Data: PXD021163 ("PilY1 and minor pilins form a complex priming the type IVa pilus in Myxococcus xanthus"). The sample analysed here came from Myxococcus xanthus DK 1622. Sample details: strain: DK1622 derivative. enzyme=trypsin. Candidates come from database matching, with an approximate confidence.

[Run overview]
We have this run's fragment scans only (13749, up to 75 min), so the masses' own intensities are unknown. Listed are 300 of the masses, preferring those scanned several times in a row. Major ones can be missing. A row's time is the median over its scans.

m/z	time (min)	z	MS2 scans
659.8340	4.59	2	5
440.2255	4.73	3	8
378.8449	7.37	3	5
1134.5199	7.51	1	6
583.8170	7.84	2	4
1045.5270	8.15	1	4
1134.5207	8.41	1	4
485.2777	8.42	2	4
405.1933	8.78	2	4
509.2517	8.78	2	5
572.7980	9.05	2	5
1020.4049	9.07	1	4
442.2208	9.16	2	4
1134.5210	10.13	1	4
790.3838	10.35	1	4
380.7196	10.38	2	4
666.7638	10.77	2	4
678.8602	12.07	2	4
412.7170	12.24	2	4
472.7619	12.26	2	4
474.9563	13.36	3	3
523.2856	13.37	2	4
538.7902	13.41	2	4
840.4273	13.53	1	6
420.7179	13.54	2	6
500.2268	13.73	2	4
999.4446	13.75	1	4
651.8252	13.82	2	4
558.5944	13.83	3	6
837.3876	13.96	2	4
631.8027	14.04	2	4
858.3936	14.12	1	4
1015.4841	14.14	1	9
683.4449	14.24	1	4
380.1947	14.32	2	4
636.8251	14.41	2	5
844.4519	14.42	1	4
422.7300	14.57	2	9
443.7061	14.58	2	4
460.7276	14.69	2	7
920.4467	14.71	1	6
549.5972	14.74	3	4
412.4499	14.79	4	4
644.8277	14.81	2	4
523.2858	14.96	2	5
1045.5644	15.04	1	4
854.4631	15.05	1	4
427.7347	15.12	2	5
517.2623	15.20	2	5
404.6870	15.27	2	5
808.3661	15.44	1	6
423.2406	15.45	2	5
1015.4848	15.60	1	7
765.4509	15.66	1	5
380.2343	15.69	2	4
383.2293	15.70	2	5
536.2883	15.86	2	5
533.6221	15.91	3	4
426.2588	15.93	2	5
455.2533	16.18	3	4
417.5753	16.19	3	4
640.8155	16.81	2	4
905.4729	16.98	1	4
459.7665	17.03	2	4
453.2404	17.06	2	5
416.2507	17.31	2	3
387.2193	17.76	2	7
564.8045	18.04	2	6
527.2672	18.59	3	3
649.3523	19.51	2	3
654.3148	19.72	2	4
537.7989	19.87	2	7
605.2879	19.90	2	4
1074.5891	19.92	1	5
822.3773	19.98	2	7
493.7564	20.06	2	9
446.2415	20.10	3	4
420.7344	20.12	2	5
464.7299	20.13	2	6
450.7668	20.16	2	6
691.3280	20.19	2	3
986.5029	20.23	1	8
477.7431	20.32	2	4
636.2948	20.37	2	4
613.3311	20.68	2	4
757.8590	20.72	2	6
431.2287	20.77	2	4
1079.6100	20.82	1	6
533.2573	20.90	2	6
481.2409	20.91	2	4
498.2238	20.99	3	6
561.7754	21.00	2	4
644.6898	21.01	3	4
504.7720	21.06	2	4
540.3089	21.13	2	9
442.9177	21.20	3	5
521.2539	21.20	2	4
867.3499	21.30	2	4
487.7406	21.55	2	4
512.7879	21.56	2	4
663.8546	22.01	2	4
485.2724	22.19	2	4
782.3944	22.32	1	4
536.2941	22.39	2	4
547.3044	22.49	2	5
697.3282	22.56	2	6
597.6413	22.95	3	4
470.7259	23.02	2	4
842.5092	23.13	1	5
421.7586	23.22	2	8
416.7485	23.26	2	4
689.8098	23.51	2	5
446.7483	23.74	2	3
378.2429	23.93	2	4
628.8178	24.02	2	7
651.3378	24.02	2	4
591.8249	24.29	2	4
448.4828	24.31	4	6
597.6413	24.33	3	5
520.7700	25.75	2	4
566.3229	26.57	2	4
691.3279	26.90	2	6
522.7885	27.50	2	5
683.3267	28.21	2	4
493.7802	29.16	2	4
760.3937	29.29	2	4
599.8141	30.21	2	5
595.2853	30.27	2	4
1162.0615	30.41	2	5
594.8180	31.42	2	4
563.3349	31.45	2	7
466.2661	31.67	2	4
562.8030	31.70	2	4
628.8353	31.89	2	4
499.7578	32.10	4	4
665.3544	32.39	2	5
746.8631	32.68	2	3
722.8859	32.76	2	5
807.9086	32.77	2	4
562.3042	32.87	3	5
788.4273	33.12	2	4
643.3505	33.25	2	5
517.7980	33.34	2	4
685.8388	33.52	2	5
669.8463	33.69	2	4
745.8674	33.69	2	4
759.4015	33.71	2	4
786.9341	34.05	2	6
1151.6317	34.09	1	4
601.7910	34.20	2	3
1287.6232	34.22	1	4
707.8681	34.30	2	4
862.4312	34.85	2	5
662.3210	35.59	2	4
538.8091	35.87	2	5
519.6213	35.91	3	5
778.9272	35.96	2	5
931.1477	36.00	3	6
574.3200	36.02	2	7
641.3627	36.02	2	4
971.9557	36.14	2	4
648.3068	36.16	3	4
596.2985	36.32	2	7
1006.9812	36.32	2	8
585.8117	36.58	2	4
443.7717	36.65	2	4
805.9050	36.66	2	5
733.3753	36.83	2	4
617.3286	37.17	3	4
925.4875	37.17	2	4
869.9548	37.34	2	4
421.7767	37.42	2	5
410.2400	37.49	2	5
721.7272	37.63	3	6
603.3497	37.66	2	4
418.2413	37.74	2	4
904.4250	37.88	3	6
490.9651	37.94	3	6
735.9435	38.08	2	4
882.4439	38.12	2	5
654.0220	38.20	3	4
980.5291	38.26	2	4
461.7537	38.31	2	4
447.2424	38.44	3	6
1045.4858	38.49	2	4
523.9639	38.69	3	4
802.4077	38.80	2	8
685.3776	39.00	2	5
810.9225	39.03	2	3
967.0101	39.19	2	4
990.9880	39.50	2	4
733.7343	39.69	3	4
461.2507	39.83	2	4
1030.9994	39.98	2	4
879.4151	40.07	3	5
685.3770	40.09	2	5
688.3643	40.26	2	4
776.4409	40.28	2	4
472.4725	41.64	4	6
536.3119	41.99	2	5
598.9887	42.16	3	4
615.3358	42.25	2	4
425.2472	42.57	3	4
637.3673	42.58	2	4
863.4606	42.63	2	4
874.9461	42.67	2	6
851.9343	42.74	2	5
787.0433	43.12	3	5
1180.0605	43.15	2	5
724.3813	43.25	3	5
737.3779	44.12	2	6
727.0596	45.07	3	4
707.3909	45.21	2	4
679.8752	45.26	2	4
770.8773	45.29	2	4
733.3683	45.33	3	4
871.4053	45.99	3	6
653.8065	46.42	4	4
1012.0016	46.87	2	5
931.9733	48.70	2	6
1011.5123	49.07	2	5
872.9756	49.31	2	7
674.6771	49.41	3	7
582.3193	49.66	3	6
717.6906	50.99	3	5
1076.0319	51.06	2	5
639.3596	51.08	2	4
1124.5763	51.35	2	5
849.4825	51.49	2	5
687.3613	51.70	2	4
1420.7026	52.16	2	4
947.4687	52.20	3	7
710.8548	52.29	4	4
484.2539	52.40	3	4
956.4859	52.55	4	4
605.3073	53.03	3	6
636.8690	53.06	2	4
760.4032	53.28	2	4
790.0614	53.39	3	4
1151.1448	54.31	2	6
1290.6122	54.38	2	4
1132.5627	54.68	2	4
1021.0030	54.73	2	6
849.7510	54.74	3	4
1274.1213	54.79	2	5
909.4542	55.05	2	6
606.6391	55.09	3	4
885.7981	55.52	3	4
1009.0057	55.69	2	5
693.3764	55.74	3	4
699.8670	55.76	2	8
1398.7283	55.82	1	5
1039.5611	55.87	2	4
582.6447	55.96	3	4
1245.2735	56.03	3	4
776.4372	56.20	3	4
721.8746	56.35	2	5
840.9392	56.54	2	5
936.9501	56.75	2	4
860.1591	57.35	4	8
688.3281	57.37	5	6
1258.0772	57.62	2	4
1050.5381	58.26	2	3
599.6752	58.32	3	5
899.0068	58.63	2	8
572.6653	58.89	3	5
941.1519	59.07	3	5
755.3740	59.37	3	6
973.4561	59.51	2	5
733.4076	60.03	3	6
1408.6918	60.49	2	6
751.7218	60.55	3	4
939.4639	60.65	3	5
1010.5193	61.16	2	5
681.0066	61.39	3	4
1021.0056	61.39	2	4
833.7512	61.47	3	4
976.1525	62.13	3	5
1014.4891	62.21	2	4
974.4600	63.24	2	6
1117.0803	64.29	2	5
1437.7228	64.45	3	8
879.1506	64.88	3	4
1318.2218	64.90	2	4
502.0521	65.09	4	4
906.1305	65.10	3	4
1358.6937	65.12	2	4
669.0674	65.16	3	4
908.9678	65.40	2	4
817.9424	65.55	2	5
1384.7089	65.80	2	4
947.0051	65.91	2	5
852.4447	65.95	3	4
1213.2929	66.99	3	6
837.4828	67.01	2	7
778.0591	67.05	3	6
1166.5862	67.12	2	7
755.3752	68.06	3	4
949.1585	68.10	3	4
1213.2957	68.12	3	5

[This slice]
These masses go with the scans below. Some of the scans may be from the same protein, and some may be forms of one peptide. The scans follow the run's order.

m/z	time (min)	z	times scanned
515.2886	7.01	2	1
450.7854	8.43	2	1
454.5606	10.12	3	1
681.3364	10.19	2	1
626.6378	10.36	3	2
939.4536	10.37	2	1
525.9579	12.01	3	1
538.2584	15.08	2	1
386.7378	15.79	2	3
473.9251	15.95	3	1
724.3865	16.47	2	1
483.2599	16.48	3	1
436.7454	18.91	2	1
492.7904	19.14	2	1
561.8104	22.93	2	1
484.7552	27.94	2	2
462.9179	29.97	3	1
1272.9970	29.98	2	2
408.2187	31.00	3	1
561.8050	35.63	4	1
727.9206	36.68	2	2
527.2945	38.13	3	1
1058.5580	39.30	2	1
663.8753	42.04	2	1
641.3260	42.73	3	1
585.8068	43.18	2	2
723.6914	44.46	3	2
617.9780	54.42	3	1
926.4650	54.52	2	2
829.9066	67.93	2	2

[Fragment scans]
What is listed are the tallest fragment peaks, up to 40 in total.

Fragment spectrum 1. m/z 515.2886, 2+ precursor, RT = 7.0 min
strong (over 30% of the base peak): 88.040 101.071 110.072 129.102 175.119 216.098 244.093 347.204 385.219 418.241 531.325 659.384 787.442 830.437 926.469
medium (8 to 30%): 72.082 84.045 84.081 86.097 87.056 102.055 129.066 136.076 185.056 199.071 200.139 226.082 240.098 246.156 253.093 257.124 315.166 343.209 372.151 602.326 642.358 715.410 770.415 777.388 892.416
Hits:
1. AKDLSGPSVR, probability 0.90
Peak identities:
72.082 immonium V
84.081 immonium K-NH3
86.097 immonium L/I
88.040 immonium D
175.119 y1
200.139 b2
315.166 b3
343.209 y3-H2O
602.326 y6
715.410 y7
830.437 y8
Likely interfering peptide: NEQQLATAR [z=2] - b2 244.093, y2 246.156, y3 347.204, b3 372.151, y4 418.241, y5 531.325, y6 659.384, y7 787.442

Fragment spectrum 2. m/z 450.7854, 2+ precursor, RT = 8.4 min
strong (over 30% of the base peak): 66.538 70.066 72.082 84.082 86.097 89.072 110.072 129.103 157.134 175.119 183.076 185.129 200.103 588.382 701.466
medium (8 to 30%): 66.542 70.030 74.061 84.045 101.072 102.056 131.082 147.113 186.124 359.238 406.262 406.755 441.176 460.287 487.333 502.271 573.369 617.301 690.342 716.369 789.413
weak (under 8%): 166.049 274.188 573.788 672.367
Hits:
1. AQLTAIRK, probability 0.99
Peak identities:
74.061 immonium T
84.045 immonium Q-NH3
84.082 immonium K-NH3
86.097 immonium L/I
101.072 immonium Q
129.103 y1-H2O
147.113 y1
183.076 b2-NH3
200.103 b2
406.262 y7-H2O^2+
406.755 y7-NH3^2+
487.333 y4
588.382 y5
701.466 y6

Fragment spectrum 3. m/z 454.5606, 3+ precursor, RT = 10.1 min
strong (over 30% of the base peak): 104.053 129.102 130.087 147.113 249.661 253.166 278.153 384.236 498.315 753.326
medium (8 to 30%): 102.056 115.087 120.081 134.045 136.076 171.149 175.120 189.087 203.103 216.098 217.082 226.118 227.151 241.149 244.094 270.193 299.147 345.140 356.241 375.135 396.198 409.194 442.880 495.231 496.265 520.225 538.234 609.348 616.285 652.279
Hits:
1. IRNPQTNEMMK, probability 0.99
Peak identities:
102.056 immonium E
104.053 immonium M
129.102 y1-H2O
130.087 y1-NH3
147.113 y1
216.098 TN internal
226.118 PQ internal
241.149 b4^2+
244.094 NE internal
253.166 b2-NH3
270.193 b2
278.153 y2
345.140 TNE internal
356.241 a3
375.135 NEM internal
384.236 b3
409.194 y3
496.265 RNPQ internal
520.225 y4-H2O
538.234 y4
609.348 b5
616.285 y10-NH3^2+
652.279 y5
753.326 y6

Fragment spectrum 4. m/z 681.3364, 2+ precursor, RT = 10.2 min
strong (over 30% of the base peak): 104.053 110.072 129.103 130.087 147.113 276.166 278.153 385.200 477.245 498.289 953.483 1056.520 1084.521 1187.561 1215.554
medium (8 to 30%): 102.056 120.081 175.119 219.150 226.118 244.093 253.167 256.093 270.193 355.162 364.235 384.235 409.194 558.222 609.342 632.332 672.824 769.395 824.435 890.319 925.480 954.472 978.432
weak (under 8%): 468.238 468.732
The same neutral mass as scan 3, in a different charge state and at about the same time. The peaks in common include that scan's b2, b3, b5, y1, y2 and y3.
Hits:
1. IRNPQTNEMMK, probability 0.99
Peak identities:
102.056 immonium E
104.053 immonium M
129.103 y1-H2O
130.087 y1-NH3
147.113 y1
226.118 PQ internal
244.093 NE internal
253.167 b2-NH3
270.193 b2
278.153 y2
384.235 b3
409.194 y3
468.238 b8-H2O^2+
468.732 b8-NH3^2+
477.245 b8^2+
609.342 b5
672.824 prec-NH3^2+
824.435 b7
925.480 a8
953.483 b8
978.432 y8
1056.520 a9
1084.521 b9
1187.561 a10
1215.554 b10

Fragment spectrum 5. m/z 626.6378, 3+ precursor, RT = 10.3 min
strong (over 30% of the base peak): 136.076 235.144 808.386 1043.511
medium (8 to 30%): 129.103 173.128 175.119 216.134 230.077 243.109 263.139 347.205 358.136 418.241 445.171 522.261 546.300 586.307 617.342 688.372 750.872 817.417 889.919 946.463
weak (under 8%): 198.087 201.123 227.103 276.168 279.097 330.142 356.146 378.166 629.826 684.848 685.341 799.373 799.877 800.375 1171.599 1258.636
Hits:
1. VYDNQSKPEEAAQAATR, probability 0.99
Peak identities:
136.076 immonium Y
175.119 y1
216.134 SK internal
227.103 PE internal
230.077 DN internal
235.144 a2
243.109 NQ internal
263.139 b2
276.168 y2
279.097 YD internal
330.142 NQS internal
347.205 y3
356.146 PEE internal
358.136 DNQ internal
378.166 b3
418.241 y4
445.171 DNQS internal
522.261 y10^2+
546.300 y5
586.307 y11^2+
617.342 y6
629.826 y12^2+
684.848 y13-H2O^2+
685.341 y13-NH3^2+
688.372 y7
750.872 y14^2+
799.373 y15-H2O^2+
799.877 y15-NH3^2+
800.375 y15-NH3^2+ isotope
808.386 y15^2+
817.417 y8
889.919 y16^2+
946.463 y9
1043.511 y10
1171.599 y11
1258.636 y12

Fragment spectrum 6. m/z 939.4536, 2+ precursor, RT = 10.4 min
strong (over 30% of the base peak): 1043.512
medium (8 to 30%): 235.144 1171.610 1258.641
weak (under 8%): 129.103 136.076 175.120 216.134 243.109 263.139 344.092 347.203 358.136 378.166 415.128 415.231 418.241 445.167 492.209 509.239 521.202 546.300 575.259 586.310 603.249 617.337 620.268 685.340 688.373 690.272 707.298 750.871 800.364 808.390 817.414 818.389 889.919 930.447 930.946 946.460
The same neutral mass as scan 5, in a different charge state and at about the same time. Recurring here: scan 5's y9, y10, y11, y11^2+, y12, y14^2+, y15^2+ and y16^2+.
Hits:
1. VYDNQSKPEEAAQAATR, probability 0.99
Peak identities:
136.076 immonium Y
175.120 y1
216.134 SK internal
235.144 a2
243.109 NQ internal
263.139 b2
347.203 y3
358.136 DNQ internal
378.166 b3
418.241 y4
445.167 DNQS internal
492.209 b4
521.202 YDNQ internal
546.300 y5
586.310 y11^2+
617.337 y6
620.268 b5
685.340 y13-NH3^2+
688.373 y7
690.272 b6-NH3
707.298 b6
750.871 y14^2+
808.390 y15^2+
817.414 y8
889.919 y16^2+
930.447 prec-H2O^2+
930.946 prec-NH3^2+
946.460 y9
1043.512 y10
1171.610 y11
1258.641 y12

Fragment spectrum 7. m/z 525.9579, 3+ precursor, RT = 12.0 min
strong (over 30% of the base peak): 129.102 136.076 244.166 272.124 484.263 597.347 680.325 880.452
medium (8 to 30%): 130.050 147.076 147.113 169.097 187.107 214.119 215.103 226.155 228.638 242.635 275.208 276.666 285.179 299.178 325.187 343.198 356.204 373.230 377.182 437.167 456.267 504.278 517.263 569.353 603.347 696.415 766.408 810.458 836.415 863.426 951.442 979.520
Hits:
1. RAQQIVNYVNDKK, probability 0.99
Peak identities:
129.102 y1-H2O
136.076 immonium Y
147.113 y1
187.107 y3-NH3^2+
214.119 VN internal
242.635 b4^2+
275.208 y2
299.178 b5^2+
356.204 b3
377.182 VNY internal
456.267 a4
484.263 b4
504.278 y4
569.353 a5
597.347 b5
603.347 y5
696.415 b6
766.408 y6
810.458 b7
863.426 y7-NH3
880.452 y7
979.520 y8

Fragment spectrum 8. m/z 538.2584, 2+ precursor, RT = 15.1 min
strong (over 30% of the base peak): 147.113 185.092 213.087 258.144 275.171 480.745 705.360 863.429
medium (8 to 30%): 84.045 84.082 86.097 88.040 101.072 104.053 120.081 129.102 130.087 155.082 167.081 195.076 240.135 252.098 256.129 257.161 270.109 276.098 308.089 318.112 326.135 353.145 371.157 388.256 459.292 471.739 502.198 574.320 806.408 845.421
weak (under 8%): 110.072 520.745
Hits:
1. DPGTMDAIQK, probability 0.99
Peak identities:
84.045 immonium Q-NH3
84.082 immonium K-NH3
86.097 immonium L/I
88.040 a1
101.072 immonium Q
104.053 immonium M
129.102 y1-H2O
130.087 y1-NH3
147.113 y1
155.082 PG internal
185.092 a2
195.076 b2-H2O
213.087 b2
252.098 b3-H2O
256.129 PGT internal
257.161 y2-H2O
258.144 y2-NH3
270.109 b3
275.171 y2
318.112 MDA internal
353.145 b4-H2O
371.157 b4
388.256 y3
459.292 y4
471.739 y9-H2O^2+
480.745 y9^2+
502.198 b5
574.320 y5
705.360 y6
806.408 y7
845.421 y8-H2O
863.429 y8

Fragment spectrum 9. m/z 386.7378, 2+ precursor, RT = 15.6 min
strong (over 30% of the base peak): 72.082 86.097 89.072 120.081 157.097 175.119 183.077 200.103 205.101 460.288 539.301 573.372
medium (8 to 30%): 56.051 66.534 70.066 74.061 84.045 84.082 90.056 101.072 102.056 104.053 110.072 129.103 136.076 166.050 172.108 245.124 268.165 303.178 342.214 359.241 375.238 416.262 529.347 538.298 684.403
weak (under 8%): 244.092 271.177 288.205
Against scan 2, this peptide measures about 128.10 Da lighter. Shared peaks include that scan's b2. Shifted by that mass: scan 2's y4 to 359.241 (y3 here), y5 to 460.288 (y4 here), y6 to 573.372 (y5 here).
Hits:
1. AQLTAIR, probability 0.99
Peak identities:
74.061 immonium T
84.045 immonium Q-NH3
86.097 immonium L/I
101.072 immonium Q
172.108 a2
175.119 y1
183.077 b2-NH3
200.103 b2
271.177 y2-NH3
288.205 y2
342.214 y3-NH3
359.241 y3
460.288 y4
573.372 y5
684.403 y6-NH3

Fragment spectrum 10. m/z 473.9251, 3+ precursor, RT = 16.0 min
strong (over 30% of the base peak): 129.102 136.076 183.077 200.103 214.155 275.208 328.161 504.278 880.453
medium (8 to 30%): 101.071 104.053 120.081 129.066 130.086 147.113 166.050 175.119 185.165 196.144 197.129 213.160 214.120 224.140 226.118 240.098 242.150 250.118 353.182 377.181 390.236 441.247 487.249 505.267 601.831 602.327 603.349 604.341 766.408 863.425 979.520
Against scan 7, the neutral mass is about 156.10 Da lighter. The peaks in common include scan 7's y1, y2, y4, y5, y6, y7 and y8. Moved by the same mass: scan 7's b3 to 200.103 (b2 here), b4 to 328.161 (b3 here), b5 to 441.247 (b4 here).
Hits:
1. AQQIVNYVNDKK, probability 0.99
Peak identities:
101.071 immonium Q
129.102 y1-H2O
130.086 y1-NH3
136.076 immonium Y
147.113 y1
183.077 b2-NH3
185.165 IV-CO internal
200.103 b2
213.160 IV internal
214.120 VN internal
214.155 QI-CO internal
242.150 QI internal
275.208 y2
328.161 b3
377.181 VNY internal
390.236 y3
441.247 b4
487.249 y4-NH3
504.278 y4
601.831 y10-H2O^2+
602.327 y10-NH3^2+
603.349 y5
766.408 y6
863.425 y7-NH3
880.453 y7
979.520 y8

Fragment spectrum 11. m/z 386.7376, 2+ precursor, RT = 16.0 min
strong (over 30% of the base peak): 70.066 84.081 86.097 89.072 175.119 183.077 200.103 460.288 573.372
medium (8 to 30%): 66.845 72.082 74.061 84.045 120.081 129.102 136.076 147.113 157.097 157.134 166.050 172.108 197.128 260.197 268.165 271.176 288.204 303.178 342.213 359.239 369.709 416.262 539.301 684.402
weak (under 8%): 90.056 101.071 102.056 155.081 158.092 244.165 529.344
Same precursor as scan 9 and at about the same time. Recurring here: scan 9's b2, y1, y2, y3, y4 and y5.
Hits:
1. AQLTAIR, probability 0.99
Peak identities:
74.061 immonium T
84.045 immonium Q-NH3
86.097 immonium L/I
101.071 immonium Q
158.092 y1-NH3
172.108 a2
175.119 y1
183.077 b2-NH3
200.103 b2
271.176 y2-NH3
288.204 y2
342.213 y3-NH3
359.239 y3
460.288 y4
573.372 y5
684.402 y6-NH3

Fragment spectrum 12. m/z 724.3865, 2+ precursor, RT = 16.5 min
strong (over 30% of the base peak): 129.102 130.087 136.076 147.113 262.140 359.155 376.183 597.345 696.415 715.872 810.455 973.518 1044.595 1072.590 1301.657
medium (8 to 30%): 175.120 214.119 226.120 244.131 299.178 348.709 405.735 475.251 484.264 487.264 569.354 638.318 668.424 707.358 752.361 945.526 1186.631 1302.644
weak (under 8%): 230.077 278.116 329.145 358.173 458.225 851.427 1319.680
Relative to scan 7, this peptide measures about 128.09 Da lighter. Shared peaks include scan 7's b4, b5, b6, b7 and y1. Moved by the same mass: that scan's y4 to 376.183 (y3 here), y5 to 475.251 (y4 here), y6 to 638.318 (y5 here), y7 to 752.361 (y6 here), y8 to 851.427 (y7 here).
Hits:
1. RAQQIVNYVNDK, probability 0.99
Peak identities:
129.102 y1-H2O
130.087 y1-NH3
136.076 immonium Y
147.113 y1
214.119 VN internal
230.077 ND internal
244.131 y2-H2O
262.140 y2
329.145 VND internal
348.709 b6^2+
358.173 y3-H2O
359.155 y3-NH3
376.183 y3
405.735 b7^2+
458.225 y4-NH3
475.251 y4
484.264 b4
487.264 b8^2+
569.354 a5
597.345 b5
638.318 y5
668.424 a6
696.415 b6
715.872 prec-NH3^2+
752.361 y6
810.455 b7
851.427 y7
945.526 a8
973.518 b8
1044.595 a9
1072.590 b9
1186.631 b10
1301.657 b11

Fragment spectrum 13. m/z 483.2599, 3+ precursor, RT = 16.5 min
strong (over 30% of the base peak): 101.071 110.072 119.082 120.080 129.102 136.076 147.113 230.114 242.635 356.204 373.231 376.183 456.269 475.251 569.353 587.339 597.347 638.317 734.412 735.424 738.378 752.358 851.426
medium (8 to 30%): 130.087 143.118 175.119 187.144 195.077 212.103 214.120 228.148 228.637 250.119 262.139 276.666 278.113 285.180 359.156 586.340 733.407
The same neutral mass as scan 12, in a different charge state and at about the same time. Shared peaks include that scan's b5, y1, y2, y3, y4, y5, y6 and y7.
Hits:
1. RAQQIVNYVNDK, probability 0.99
Peak identities:
101.071 immonium Q
129.102 y1-H2O
130.087 y1-NH3
136.076 immonium Y
147.113 y1
228.148 b2
242.635 b4^2+
262.139 y2
356.204 b3
359.156 y3-NH3
376.183 y3
475.251 y4
569.353 a5
597.347 b5
638.317 y5
752.358 y6
851.426 y7

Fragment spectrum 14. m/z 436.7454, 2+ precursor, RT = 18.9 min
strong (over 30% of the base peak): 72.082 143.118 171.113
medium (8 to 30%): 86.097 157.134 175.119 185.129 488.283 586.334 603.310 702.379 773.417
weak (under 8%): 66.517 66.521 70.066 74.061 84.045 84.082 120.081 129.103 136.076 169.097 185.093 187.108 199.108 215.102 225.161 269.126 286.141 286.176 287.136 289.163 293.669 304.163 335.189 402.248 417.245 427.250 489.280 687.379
Hits:
1. VAVDALER, probability 0.99
Peak identities:
72.082 immonium V
84.045 immonium E-H2O
86.097 immonium L/I
143.118 a2
157.134 AL-CO internal
171.113 b2
175.119 y1
185.129 AL internal
187.108 VD-CO internal
215.102 VD internal
286.141 AVD internal
287.136 y2-NH3
304.163 y2
417.245 y3
488.283 y4
603.310 y5
702.379 y6
773.417 y7

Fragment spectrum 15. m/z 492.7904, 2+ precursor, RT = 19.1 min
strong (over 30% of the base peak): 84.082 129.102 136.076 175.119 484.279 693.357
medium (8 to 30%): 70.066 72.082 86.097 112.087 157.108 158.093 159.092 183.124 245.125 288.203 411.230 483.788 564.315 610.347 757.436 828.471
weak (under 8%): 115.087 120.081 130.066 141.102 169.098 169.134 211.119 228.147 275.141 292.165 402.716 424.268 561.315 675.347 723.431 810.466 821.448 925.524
Hits:
1. RAPVWISR, probability 0.99
Peak identities:
70.066 immonium P
72.082 immonium V
86.097 immonium L/I
112.087 immonium R-NH3
141.102 AP-CO internal
157.108 y1-H2O
158.093 y1-NH3
159.092 immonium W
169.098 AP internal
175.119 y1
211.119 b2-NH3
228.147 b2
245.125 y2-NH3
424.268 b4
483.788 prec-H2O^2+
484.279 prec-NH3^2+
561.315 y4
610.347 b5
723.431 b6
757.436 y6
810.466 b7
828.471 y7

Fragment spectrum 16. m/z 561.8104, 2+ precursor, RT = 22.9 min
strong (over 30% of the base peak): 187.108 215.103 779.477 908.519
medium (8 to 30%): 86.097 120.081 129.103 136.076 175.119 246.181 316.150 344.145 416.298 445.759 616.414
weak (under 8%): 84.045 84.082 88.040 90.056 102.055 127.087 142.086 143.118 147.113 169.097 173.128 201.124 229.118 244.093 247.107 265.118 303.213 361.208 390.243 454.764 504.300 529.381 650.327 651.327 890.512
Hits:
1. DVEYSIIKR, probability 0.99
Peak identities:
84.045 immonium E-H2O
84.082 immonium K-NH3
86.097 immonium L/I
88.040 a1
102.055 immonium E
136.076 immonium Y
173.128 SI-CO internal
175.119 y1
187.108 a2
201.124 SI internal
215.103 b2
229.118 VE internal
303.213 y2
316.150 a3
344.145 b3
390.243 y6^2+
416.298 y3
445.759 y7-H2O^2+
454.764 y7^2+
504.300 y8^2+
529.381 y4
616.414 y5
779.477 y6
890.512 y7-H2O
908.519 y7

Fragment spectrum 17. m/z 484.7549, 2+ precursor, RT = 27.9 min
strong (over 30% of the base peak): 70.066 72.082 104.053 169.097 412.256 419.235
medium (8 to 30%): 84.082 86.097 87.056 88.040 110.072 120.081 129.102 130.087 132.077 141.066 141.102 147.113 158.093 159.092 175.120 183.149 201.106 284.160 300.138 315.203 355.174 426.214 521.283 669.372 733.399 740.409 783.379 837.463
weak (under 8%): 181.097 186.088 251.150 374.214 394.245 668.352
Hits:
1. MPAWAPPAK, probability 0.99
Peak identities:
70.066 immonium P
84.082 immonium K-NH3
104.053 immonium M
129.102 y1-H2O
130.087 y1-NH3
141.102 PA-CO internal
147.113 y1
159.092 immonium W
169.097 PA internal
201.106 a2
300.138 b3
315.203 y3
355.174 PAW internal
394.245 y4-H2O
412.256 y4
419.235 y8^2+
426.214 PAWA internal
669.372 y6
740.409 y7
837.463 y8

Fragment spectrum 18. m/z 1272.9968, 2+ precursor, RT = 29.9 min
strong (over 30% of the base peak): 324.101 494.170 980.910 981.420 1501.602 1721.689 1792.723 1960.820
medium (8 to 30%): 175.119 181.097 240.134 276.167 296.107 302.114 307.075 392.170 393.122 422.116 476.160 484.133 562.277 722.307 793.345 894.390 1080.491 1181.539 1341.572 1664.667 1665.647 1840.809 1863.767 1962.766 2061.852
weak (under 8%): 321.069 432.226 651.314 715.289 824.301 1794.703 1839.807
Hits:
1. YC(cam)C(cam)TPAAGYC(cam)C(cam)TVSTAC(cam)GLGC(cam)R, probability 0.99
Peak identities:
175.119 y1
240.134 PAA internal
296.107 a2
321.069 C(cam)C(cam) internal
324.101 b2
392.170 y3
422.116 C(cam)C(cam)T internal
484.133 b3
562.277 y5
722.307 y6
793.345 y7
824.301 b7
894.390 y8
980.910 y18^2+
981.420 y9
1080.491 y10
1181.539 y11
1341.572 y12
1501.602 y13
1664.667 y14
1721.689 y15
1792.723 y16
1863.767 y17
1960.820 y18
2061.852 y19

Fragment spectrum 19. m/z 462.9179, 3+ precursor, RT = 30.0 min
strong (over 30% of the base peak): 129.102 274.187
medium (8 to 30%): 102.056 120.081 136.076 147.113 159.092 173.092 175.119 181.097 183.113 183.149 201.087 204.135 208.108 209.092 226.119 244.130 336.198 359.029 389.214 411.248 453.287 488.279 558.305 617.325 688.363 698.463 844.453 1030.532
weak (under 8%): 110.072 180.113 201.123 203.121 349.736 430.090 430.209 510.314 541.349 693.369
Hits:
1. IDKWGVAEVDVR, probability 0.99
Peak identities:
102.056 immonium E
159.092 immonium W
173.092 AE-CO internal
175.119 y1
201.087 AE internal
201.123 a2
244.130 DK internal
274.187 y2
389.214 y3
430.209 DKW internal
488.279 y4
617.325 y5
688.363 y6
844.453 y8
1030.532 y9

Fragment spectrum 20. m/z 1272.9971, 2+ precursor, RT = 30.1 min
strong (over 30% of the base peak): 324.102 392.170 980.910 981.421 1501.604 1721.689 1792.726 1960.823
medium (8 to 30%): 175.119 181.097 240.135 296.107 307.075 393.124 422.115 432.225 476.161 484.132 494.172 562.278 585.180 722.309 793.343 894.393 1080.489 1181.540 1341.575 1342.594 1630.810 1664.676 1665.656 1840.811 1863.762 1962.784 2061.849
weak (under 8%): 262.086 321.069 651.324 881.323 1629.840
Same precursor as scan 18 and at about the same time. Shared peaks include that scan's y13, y14, y15, y16, y17, y18, y18^2+ and y19.
Hits:
1. YC(cam)C(cam)TPAAGYC(cam)C(cam)TVSTAC(cam)GLGC(cam)R, probability 0.99
Peak identities:
175.119 y1
240.135 PAA internal
262.086 C(cam)T internal
296.107 a2
321.069 C(cam)C(cam) internal
324.102 b2
392.170 y3
422.115 C(cam)C(cam)T internal
484.132 b3
562.278 y5
585.180 b4
722.309 y6
793.343 y7
881.323 b8
894.393 y8
980.910 y18^2+
981.421 y9
1080.489 y10
1181.540 y11
1341.575 y12
1501.604 y13
1664.676 y14
1721.689 y15
1792.726 y16
1863.762 y17
1960.823 y18
2061.849 y19

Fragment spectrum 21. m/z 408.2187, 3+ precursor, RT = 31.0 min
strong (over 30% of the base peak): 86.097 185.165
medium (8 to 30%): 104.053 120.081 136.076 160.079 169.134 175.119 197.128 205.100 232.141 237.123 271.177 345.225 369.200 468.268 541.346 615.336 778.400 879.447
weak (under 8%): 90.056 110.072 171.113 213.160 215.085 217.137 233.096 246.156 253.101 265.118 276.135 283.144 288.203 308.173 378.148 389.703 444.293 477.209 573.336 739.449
Hits:
1. VIMTYFVHGR, probability 0.99
Peak identities:
86.097 immonium L/I
104.053 immonium M
110.072 immonium H
120.081 immonium F
136.076 immonium Y
175.119 y1
185.165 a2
205.100 MT-CO internal
213.160 b2
215.085 MT-H2O internal
232.141 y2
233.096 MT internal
237.123 TY-CO internal
265.118 TY internal
308.173 y5^2+
369.200 y3
389.703 y6^2+
468.268 y4
615.336 y5
778.400 y6
879.447 y7

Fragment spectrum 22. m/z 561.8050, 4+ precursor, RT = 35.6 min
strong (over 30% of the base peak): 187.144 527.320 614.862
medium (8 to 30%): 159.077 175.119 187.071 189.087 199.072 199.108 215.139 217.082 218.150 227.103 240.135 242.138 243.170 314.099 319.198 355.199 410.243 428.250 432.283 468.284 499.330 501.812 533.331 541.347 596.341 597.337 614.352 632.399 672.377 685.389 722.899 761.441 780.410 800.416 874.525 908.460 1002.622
Hits:
1. KLGEVSADTDPEKLEVTLTAK, probability 0.99
Peak identities:
159.077 SA internal
187.071 GE internal
187.144 TL-CO internal
189.087 DT-CO internal
199.072 DT-H2O internal
199.108 PE-CO internal
215.139 TL internal
217.082 DT internal
218.150 y2
227.103 PE internal
319.198 y3
355.199 PEK internal
410.243 y11^3+
428.250 b4
432.283 y4
468.284 PEKL internal
501.812 y9^2+
527.320 b5
533.331 y5
596.341 b6-H2O
614.352 b6
614.862 y11^2+
632.399 y6
672.377 y12^2+
685.389 b7
722.899 y13^2+
761.441 y7
780.410 y14^2+
800.416 b8
874.525 y8
1002.622 y9

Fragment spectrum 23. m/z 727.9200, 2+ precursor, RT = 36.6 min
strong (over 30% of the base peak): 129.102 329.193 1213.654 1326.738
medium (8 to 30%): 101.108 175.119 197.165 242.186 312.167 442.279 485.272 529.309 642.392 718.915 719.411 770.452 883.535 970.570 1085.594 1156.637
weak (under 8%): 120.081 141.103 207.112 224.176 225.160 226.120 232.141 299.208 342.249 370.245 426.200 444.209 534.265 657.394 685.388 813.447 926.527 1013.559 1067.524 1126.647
Hits:
1. KLGADSIQISLPGR, probability 0.99
Peak identities:
101.108 a1
175.119 y1
224.176 b2-H2O
225.160 b2-NH3
232.141 y2
242.186 b2
299.208 b3
312.167 y3-NH3
329.193 y3
342.249 a4
370.245 b4
442.279 y4
444.209 DSIQ internal
485.272 b5
529.309 y5
642.392 y6
657.394 a7
685.388 b7
718.915 prec-H2O^2+
719.411 prec-NH3^2+
770.452 y7
813.447 b8
883.535 y8
926.527 b9
970.570 y9
1013.559 b10
1085.594 y10
1126.647 b11
1156.637 y11
1213.654 y12
1326.738 y13

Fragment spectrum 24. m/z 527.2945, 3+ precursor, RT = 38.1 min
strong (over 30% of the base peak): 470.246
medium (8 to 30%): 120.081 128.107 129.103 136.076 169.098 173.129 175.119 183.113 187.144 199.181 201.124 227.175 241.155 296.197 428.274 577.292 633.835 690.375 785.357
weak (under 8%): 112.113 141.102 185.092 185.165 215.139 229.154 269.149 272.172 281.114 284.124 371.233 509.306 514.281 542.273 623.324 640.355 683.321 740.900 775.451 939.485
Hits:
1. VTLLVDPAMPDRPR, probability 0.99
Peak identities:
141.102 PA-CO internal
169.098 PA internal
173.129 a2
175.119 y1
183.113 b2-H2O
187.144 TL-CO internal
199.181 LL-CO internal
201.124 b2
215.139 TL internal
227.175 LL internal
272.172 y2
284.124 DPA internal
296.197 b3-H2O
428.274 y3
470.246 y8^2+
577.292 y10^2+
623.324 y5-NH3
633.835 y11^2+
640.355 y5
690.375 y12^2+
740.900 y13^2+
939.485 y8

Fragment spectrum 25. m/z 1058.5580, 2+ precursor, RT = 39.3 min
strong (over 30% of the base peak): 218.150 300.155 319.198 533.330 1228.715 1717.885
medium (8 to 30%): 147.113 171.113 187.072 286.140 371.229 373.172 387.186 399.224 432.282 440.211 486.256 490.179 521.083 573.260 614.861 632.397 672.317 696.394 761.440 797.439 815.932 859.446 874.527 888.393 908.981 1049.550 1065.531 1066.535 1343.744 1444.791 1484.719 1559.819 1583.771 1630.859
Against scan 22, the neutral mass is about 128.09 Da lighter. Recurring here: scan 22's y2, y3, y4, y5, y6, y7, y8 and y11^2+. Shifted by that mass: scan 22's b4 to 300.155 (b3 here), b5 to 399.224 (b4 here), b6 to 486.256 (b5 here), b8 to 672.317 (b7 here).
Hits:
1. LGEVSADTDPEKLEVTLTAK, probability 0.99
Peak identities:
147.113 y1
171.113 b2
187.072 GE internal
218.150 y2
286.140 GEV internal
300.155 b3
319.198 y3
371.229 a4
373.172 GEVS internal
387.186 EVSA internal
399.224 b4
432.282 y4
486.256 b5
533.330 y5
614.861 y11^2+
632.397 y6
672.317 b7
696.394 PEKLEV internal
761.440 y7
815.932 y15^2+
859.446 y16^2+
874.527 y8
888.393 b9
908.981 y17^2+
1049.550 prec-H2O^2+
1228.715 y11
1343.744 y12
1444.791 y13
1484.719 b14
1559.819 y14
1583.771 b15
1630.859 y15
1717.885 y16

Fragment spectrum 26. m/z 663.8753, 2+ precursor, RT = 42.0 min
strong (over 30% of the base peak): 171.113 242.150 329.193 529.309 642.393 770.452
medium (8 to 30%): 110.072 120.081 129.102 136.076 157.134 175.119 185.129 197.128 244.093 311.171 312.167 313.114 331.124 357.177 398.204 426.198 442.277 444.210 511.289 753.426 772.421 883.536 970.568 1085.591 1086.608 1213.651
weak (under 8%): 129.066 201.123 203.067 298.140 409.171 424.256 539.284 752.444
Relative to scan 23, this peptide measures about 128.09 Da lighter. The peaks in common include scan 23's y4, y5, y6, y7, y8, y9, y10 and y12. Shifted by that mass: scan 23's b3 to 171.113 (b2 here), b4 to 242.150 (b3 here), b5 to 357.177 (b4 here).
Hits:
1. LGADSIQISLPGR, probability 0.99
Peak identities:
129.066 GA internal
171.113 b2
175.119 y1
201.123 SI internal
203.067 DS internal
242.150 b3
244.093 GAD internal
312.167 y3-NH3
329.193 y3
331.124 GADS internal
357.177 b4
426.198 b5-H2O
442.277 y4
444.210 b5
529.309 y5
539.284 b6-H2O
642.393 y6
752.444 y7-H2O
753.426 y7-NH3
770.452 y7
883.536 y8
970.568 y9
1085.591 y10
1213.651 y12

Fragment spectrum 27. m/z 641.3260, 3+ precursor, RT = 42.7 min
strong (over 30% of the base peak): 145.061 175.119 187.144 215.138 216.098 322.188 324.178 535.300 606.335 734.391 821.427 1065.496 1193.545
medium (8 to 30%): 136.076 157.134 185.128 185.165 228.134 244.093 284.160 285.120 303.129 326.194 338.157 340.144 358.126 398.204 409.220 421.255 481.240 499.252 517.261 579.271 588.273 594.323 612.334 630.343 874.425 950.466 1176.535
Hits:
1. SGASLTLVQDESQANVFR, probability 0.99
Peak identities:
145.061 b2
175.119 y1
187.144 LT-CO internal
215.138 LT internal
216.098 b3
228.134 VQ internal
244.093 QD internal
285.120 b4-H2O
303.129 b4
322.188 y2
398.204 b5-H2O
421.255 y3
499.252 b6-H2O
517.261 b6
535.300 y4
588.273 y10-H2O^2+
606.335 y5
612.334 b7-H2O
630.343 b7
734.391 y6
821.427 y7
950.466 y8
1065.496 y9
1176.535 y10-NH3
1193.545 y10

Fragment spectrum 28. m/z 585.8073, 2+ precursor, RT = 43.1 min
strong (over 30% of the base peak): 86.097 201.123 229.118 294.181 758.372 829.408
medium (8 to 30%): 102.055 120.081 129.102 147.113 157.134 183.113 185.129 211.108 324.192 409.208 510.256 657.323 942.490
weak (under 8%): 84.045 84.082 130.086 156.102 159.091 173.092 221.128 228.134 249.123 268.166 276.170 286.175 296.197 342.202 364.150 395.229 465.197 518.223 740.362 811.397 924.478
Hits:
1. EVLATFTDFK, probability 0.99
Peak identities:
84.045 immonium E-H2O
84.082 immonium K-NH3
86.097 immonium L/I
102.055 a1
120.081 immonium F
129.102 y1-H2O
130.086 y1-NH3
147.113 y1
157.134 LA-CO internal
173.092 AT internal
185.129 LA internal
201.123 a2
211.108 b2-H2O
221.128 TF-CO internal
229.118 b2
249.123 TF internal
268.166 LAT-H2O internal
276.170 y2-H2O
286.175 LAT internal
294.181 y2
324.192 b3-H2O
342.202 b3
364.150 FTD internal
395.229 b4-H2O
409.208 y3
465.197 TFTD internal
510.256 y4
657.323 y5
740.362 y6-H2O
758.372 y6
811.397 y7-H2O
829.408 y7
924.478 y8-H2O
942.490 y8

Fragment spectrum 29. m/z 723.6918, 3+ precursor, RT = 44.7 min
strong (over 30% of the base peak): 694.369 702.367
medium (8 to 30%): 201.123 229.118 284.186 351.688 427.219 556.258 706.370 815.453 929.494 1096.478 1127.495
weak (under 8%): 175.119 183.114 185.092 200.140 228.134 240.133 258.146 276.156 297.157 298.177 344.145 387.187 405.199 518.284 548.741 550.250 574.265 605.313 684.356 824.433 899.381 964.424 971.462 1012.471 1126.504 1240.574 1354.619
Hits:
1. VEDFTKDEYLNIPSLEEK, probability 0.99
Peak identities:
185.092 PS internal
200.140 LN-CO internal
201.123 a2
228.134 LN internal
229.118 b2
258.146 y2-H2O
276.156 y2
298.177 IPS internal
344.145 b3
351.688 y6^2+
387.187 y3-H2O
405.199 y3
427.219 PSLE internal
518.284 y4
556.258 PSLEE internal
605.313 y5
684.356 y6-H2O
702.367 y6
815.453 y7
929.494 y8
964.424 b8
1127.495 b9
1240.574 b10
1354.619 b11

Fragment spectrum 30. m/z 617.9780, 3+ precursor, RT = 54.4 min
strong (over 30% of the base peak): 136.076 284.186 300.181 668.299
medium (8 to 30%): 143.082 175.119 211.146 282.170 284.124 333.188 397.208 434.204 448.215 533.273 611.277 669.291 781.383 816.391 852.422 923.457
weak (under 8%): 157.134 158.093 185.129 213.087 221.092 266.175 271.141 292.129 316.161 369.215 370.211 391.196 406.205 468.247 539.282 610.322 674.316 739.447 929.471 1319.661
Hits:
1. AAYGAVPDALAALGYDSAR, probability 0.99
Peak identities:
136.076 immonium Y
143.082 b2
157.134 AL-CO internal
158.093 y1-NH3
175.119 y1
185.129 AL internal
213.087 PD internal
221.092 YG internal
284.124 PDA internal
292.129 AYG internal
316.161 y3-NH3
333.188 y3
391.196 y7^2+
397.208 PDAL internal
434.204 b5
448.215 y4
468.247 PDALA internal
533.273 b6
539.282 PDALAA internal
611.277 y5
668.299 y6
781.383 y7
816.391 b9
852.422 y8
923.457 y9
929.471 b10
1319.661 y13

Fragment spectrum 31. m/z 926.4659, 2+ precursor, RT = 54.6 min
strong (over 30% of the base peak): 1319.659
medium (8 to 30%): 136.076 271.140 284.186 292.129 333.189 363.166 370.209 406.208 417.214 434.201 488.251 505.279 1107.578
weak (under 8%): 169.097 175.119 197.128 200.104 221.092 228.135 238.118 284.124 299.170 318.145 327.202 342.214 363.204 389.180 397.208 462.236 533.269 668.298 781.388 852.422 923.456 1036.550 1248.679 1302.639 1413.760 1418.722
Same neutral mass as scan 30, in a different charge state and at about the same time. Recurring here: scan 30's b6, y1, y3, y6, y7, y8, y9 and y13.
Hits:
1. AAYGAVPDALAALGYDSAR, probability 0.99
Peak identities:
136.076 immonium Y
175.119 y1
197.128 VP internal
221.092 YG internal
228.135 GAV internal
284.124 PDA internal
292.129 AYG internal
327.202 ALAA internal
333.189 y3
363.166 b4
397.208 PDAL internal
406.208 a5
434.201 b5
462.236 y9^2+
505.279 a6
533.269 b6
668.298 y6
781.388 y7
852.422 y8
923.456 y9
1036.550 y10
1107.578 y11
1302.639 y13-NH3
1319.659 y13
1418.722 y14

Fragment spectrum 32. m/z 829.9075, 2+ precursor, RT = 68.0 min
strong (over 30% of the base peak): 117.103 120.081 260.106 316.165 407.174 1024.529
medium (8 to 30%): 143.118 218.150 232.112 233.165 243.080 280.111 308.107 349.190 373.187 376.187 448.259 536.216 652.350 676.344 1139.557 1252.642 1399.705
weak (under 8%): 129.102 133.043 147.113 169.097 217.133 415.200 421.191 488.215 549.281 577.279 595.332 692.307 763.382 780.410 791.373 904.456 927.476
Hits:
1. VC(cam)FIDPFQGFVMAK, probability 0.99
Peak identities:
120.081 immonium F
129.102 y1-H2O
133.043 immonium C(cam)
147.113 y1
218.150 y2
232.112 a2
260.106 b2
280.111 C(cam)F-CO internal
308.107 C(cam)F internal
349.190 y3
373.187 PFQ internal
376.187 FID internal
407.174 b3
421.191 C(cam)FI internal
448.259 y4
488.215 DPFQ internal
536.216 C(cam)FID internal
577.279 PFQGF internal
595.332 y5
652.350 y6
676.344 PFQGFV internal
763.382 y7-NH3
780.410 y7
927.476 y8
1024.529 y9
1139.557 y10
1252.642 y11
1399.705 y12

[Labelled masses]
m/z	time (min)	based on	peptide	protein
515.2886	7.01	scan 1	AKDLSGPSVR	Branched chain amino acid ABC transporter, periplasmic amino acid-binding protein (Q1CXU1)
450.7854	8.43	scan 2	AQLTAIRK	Branched chain amino acid ABC transporter, periplasmic amino acid-binding protein (Q1CXU1)
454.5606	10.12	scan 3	IRNPQTNEMMK	hup
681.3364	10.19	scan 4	IRNPQTNEMMK	hup
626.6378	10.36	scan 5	VYDNQSKPEEAAQAATR	Branched chain amino acid ABC transporter, periplasmic amino acid-binding protein (Q1CXU1)
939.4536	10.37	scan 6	VYDNQSKPEEAAQAATR	Branched chain amino acid ABC transporter, periplasmic amino acid-binding protein (Q1CXU1)
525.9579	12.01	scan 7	RAQQIVNYVNDKK	secD
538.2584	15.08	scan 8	DPGTMDAIQK	secD
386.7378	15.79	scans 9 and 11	AQLTAIR	Branched chain amino acid ABC transporter, periplasmic amino acid-binding protein (Q1CXU1)
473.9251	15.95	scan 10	AQQIVNYVNDKK	secD
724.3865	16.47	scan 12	RAQQIVNYVNDK	secD
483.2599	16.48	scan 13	RAQQIVNYVNDK	secD
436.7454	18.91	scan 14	VAVDALER	Branched chain amino acid ABC transporter, periplasmic amino acid-binding protein (Q1CXU1)
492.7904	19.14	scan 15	RAPVWISR	Glycosyl transferase, WecB/TagA/CpsF family (Q1CVL7)
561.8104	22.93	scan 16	DVEYSIIKR	aglS
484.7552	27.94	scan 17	MPAWAPPAK	secD
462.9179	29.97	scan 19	IDKWGVAEVDVR	secD
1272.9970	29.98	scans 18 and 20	YC(cam)C(cam)TPAAGYC(cam)C(cam)TVSTAC(cam)GLGC(cam)R	Uncharacterized protein (Q1D3T1)
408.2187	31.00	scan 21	VIMTYFVHGR	secD
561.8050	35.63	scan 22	KLGEVSADTDPEKLEVTLTAK	secD
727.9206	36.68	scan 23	KLGADSIQISLPGR	secD
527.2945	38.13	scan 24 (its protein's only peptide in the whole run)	VTLLVDPAMPDRPR	DUF3592 domain-containing protein (Q1D5K6) (rests on one peptide)
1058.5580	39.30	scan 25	LGEVSADTDPEKLEVTLTAK	secD
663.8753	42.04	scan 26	LGADSIQISLPGR	secD
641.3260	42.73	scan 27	SGASLTLVQDESQANVFR	secD
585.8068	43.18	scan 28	EVLATFTDFK	secD
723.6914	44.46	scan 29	VEDFTKDEYLNIPSLEEK	aglS
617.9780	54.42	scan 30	AAYGAVPDALAALGYDSAR	Branched chain amino acid ABC transporter, periplasmic amino acid-binding protein (Q1CXU1)
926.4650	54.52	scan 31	AAYGAVPDALAALGYDSAR	Branched chain amino acid ABC transporter, periplasmic amino acid-binding protein (Q1CXU1)
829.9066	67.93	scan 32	VC(cam)FIDPFQGFVMAK	Branched chain amino acid ABC transporter, periplasmic amino acid-binding protein (Q1CXU1)

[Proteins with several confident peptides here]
- Scans 1, 2, 5, 6, 9, 11, 14, 30, 31 and 32: 7 peptides of Branched chain amino acid ABC transporter, periplasmic amino acid-binding protein (MXAN_6665, Q1CXU1). These scans cover residues 98-114, 167-180, 235-242 and 319-355 of its 401 residues.
- Scans 7, 8, 10, 12, 13, 17, 19, 21, 22, 23, 25, 26, 27 and 28: 13 peptides of Protein translocase subunit SecD (secD, Q1D3B6). These scans cover residues 48-56, 88-140, 145-162, 177-202 and 574-583 of its 590 residues.
- Scans 16 and 29: 2 peptides of Adventurous gliding motility protein AglS (aglS, Q1CX96). These scans cover residues 101-118 and 151-159 of its 194 residues.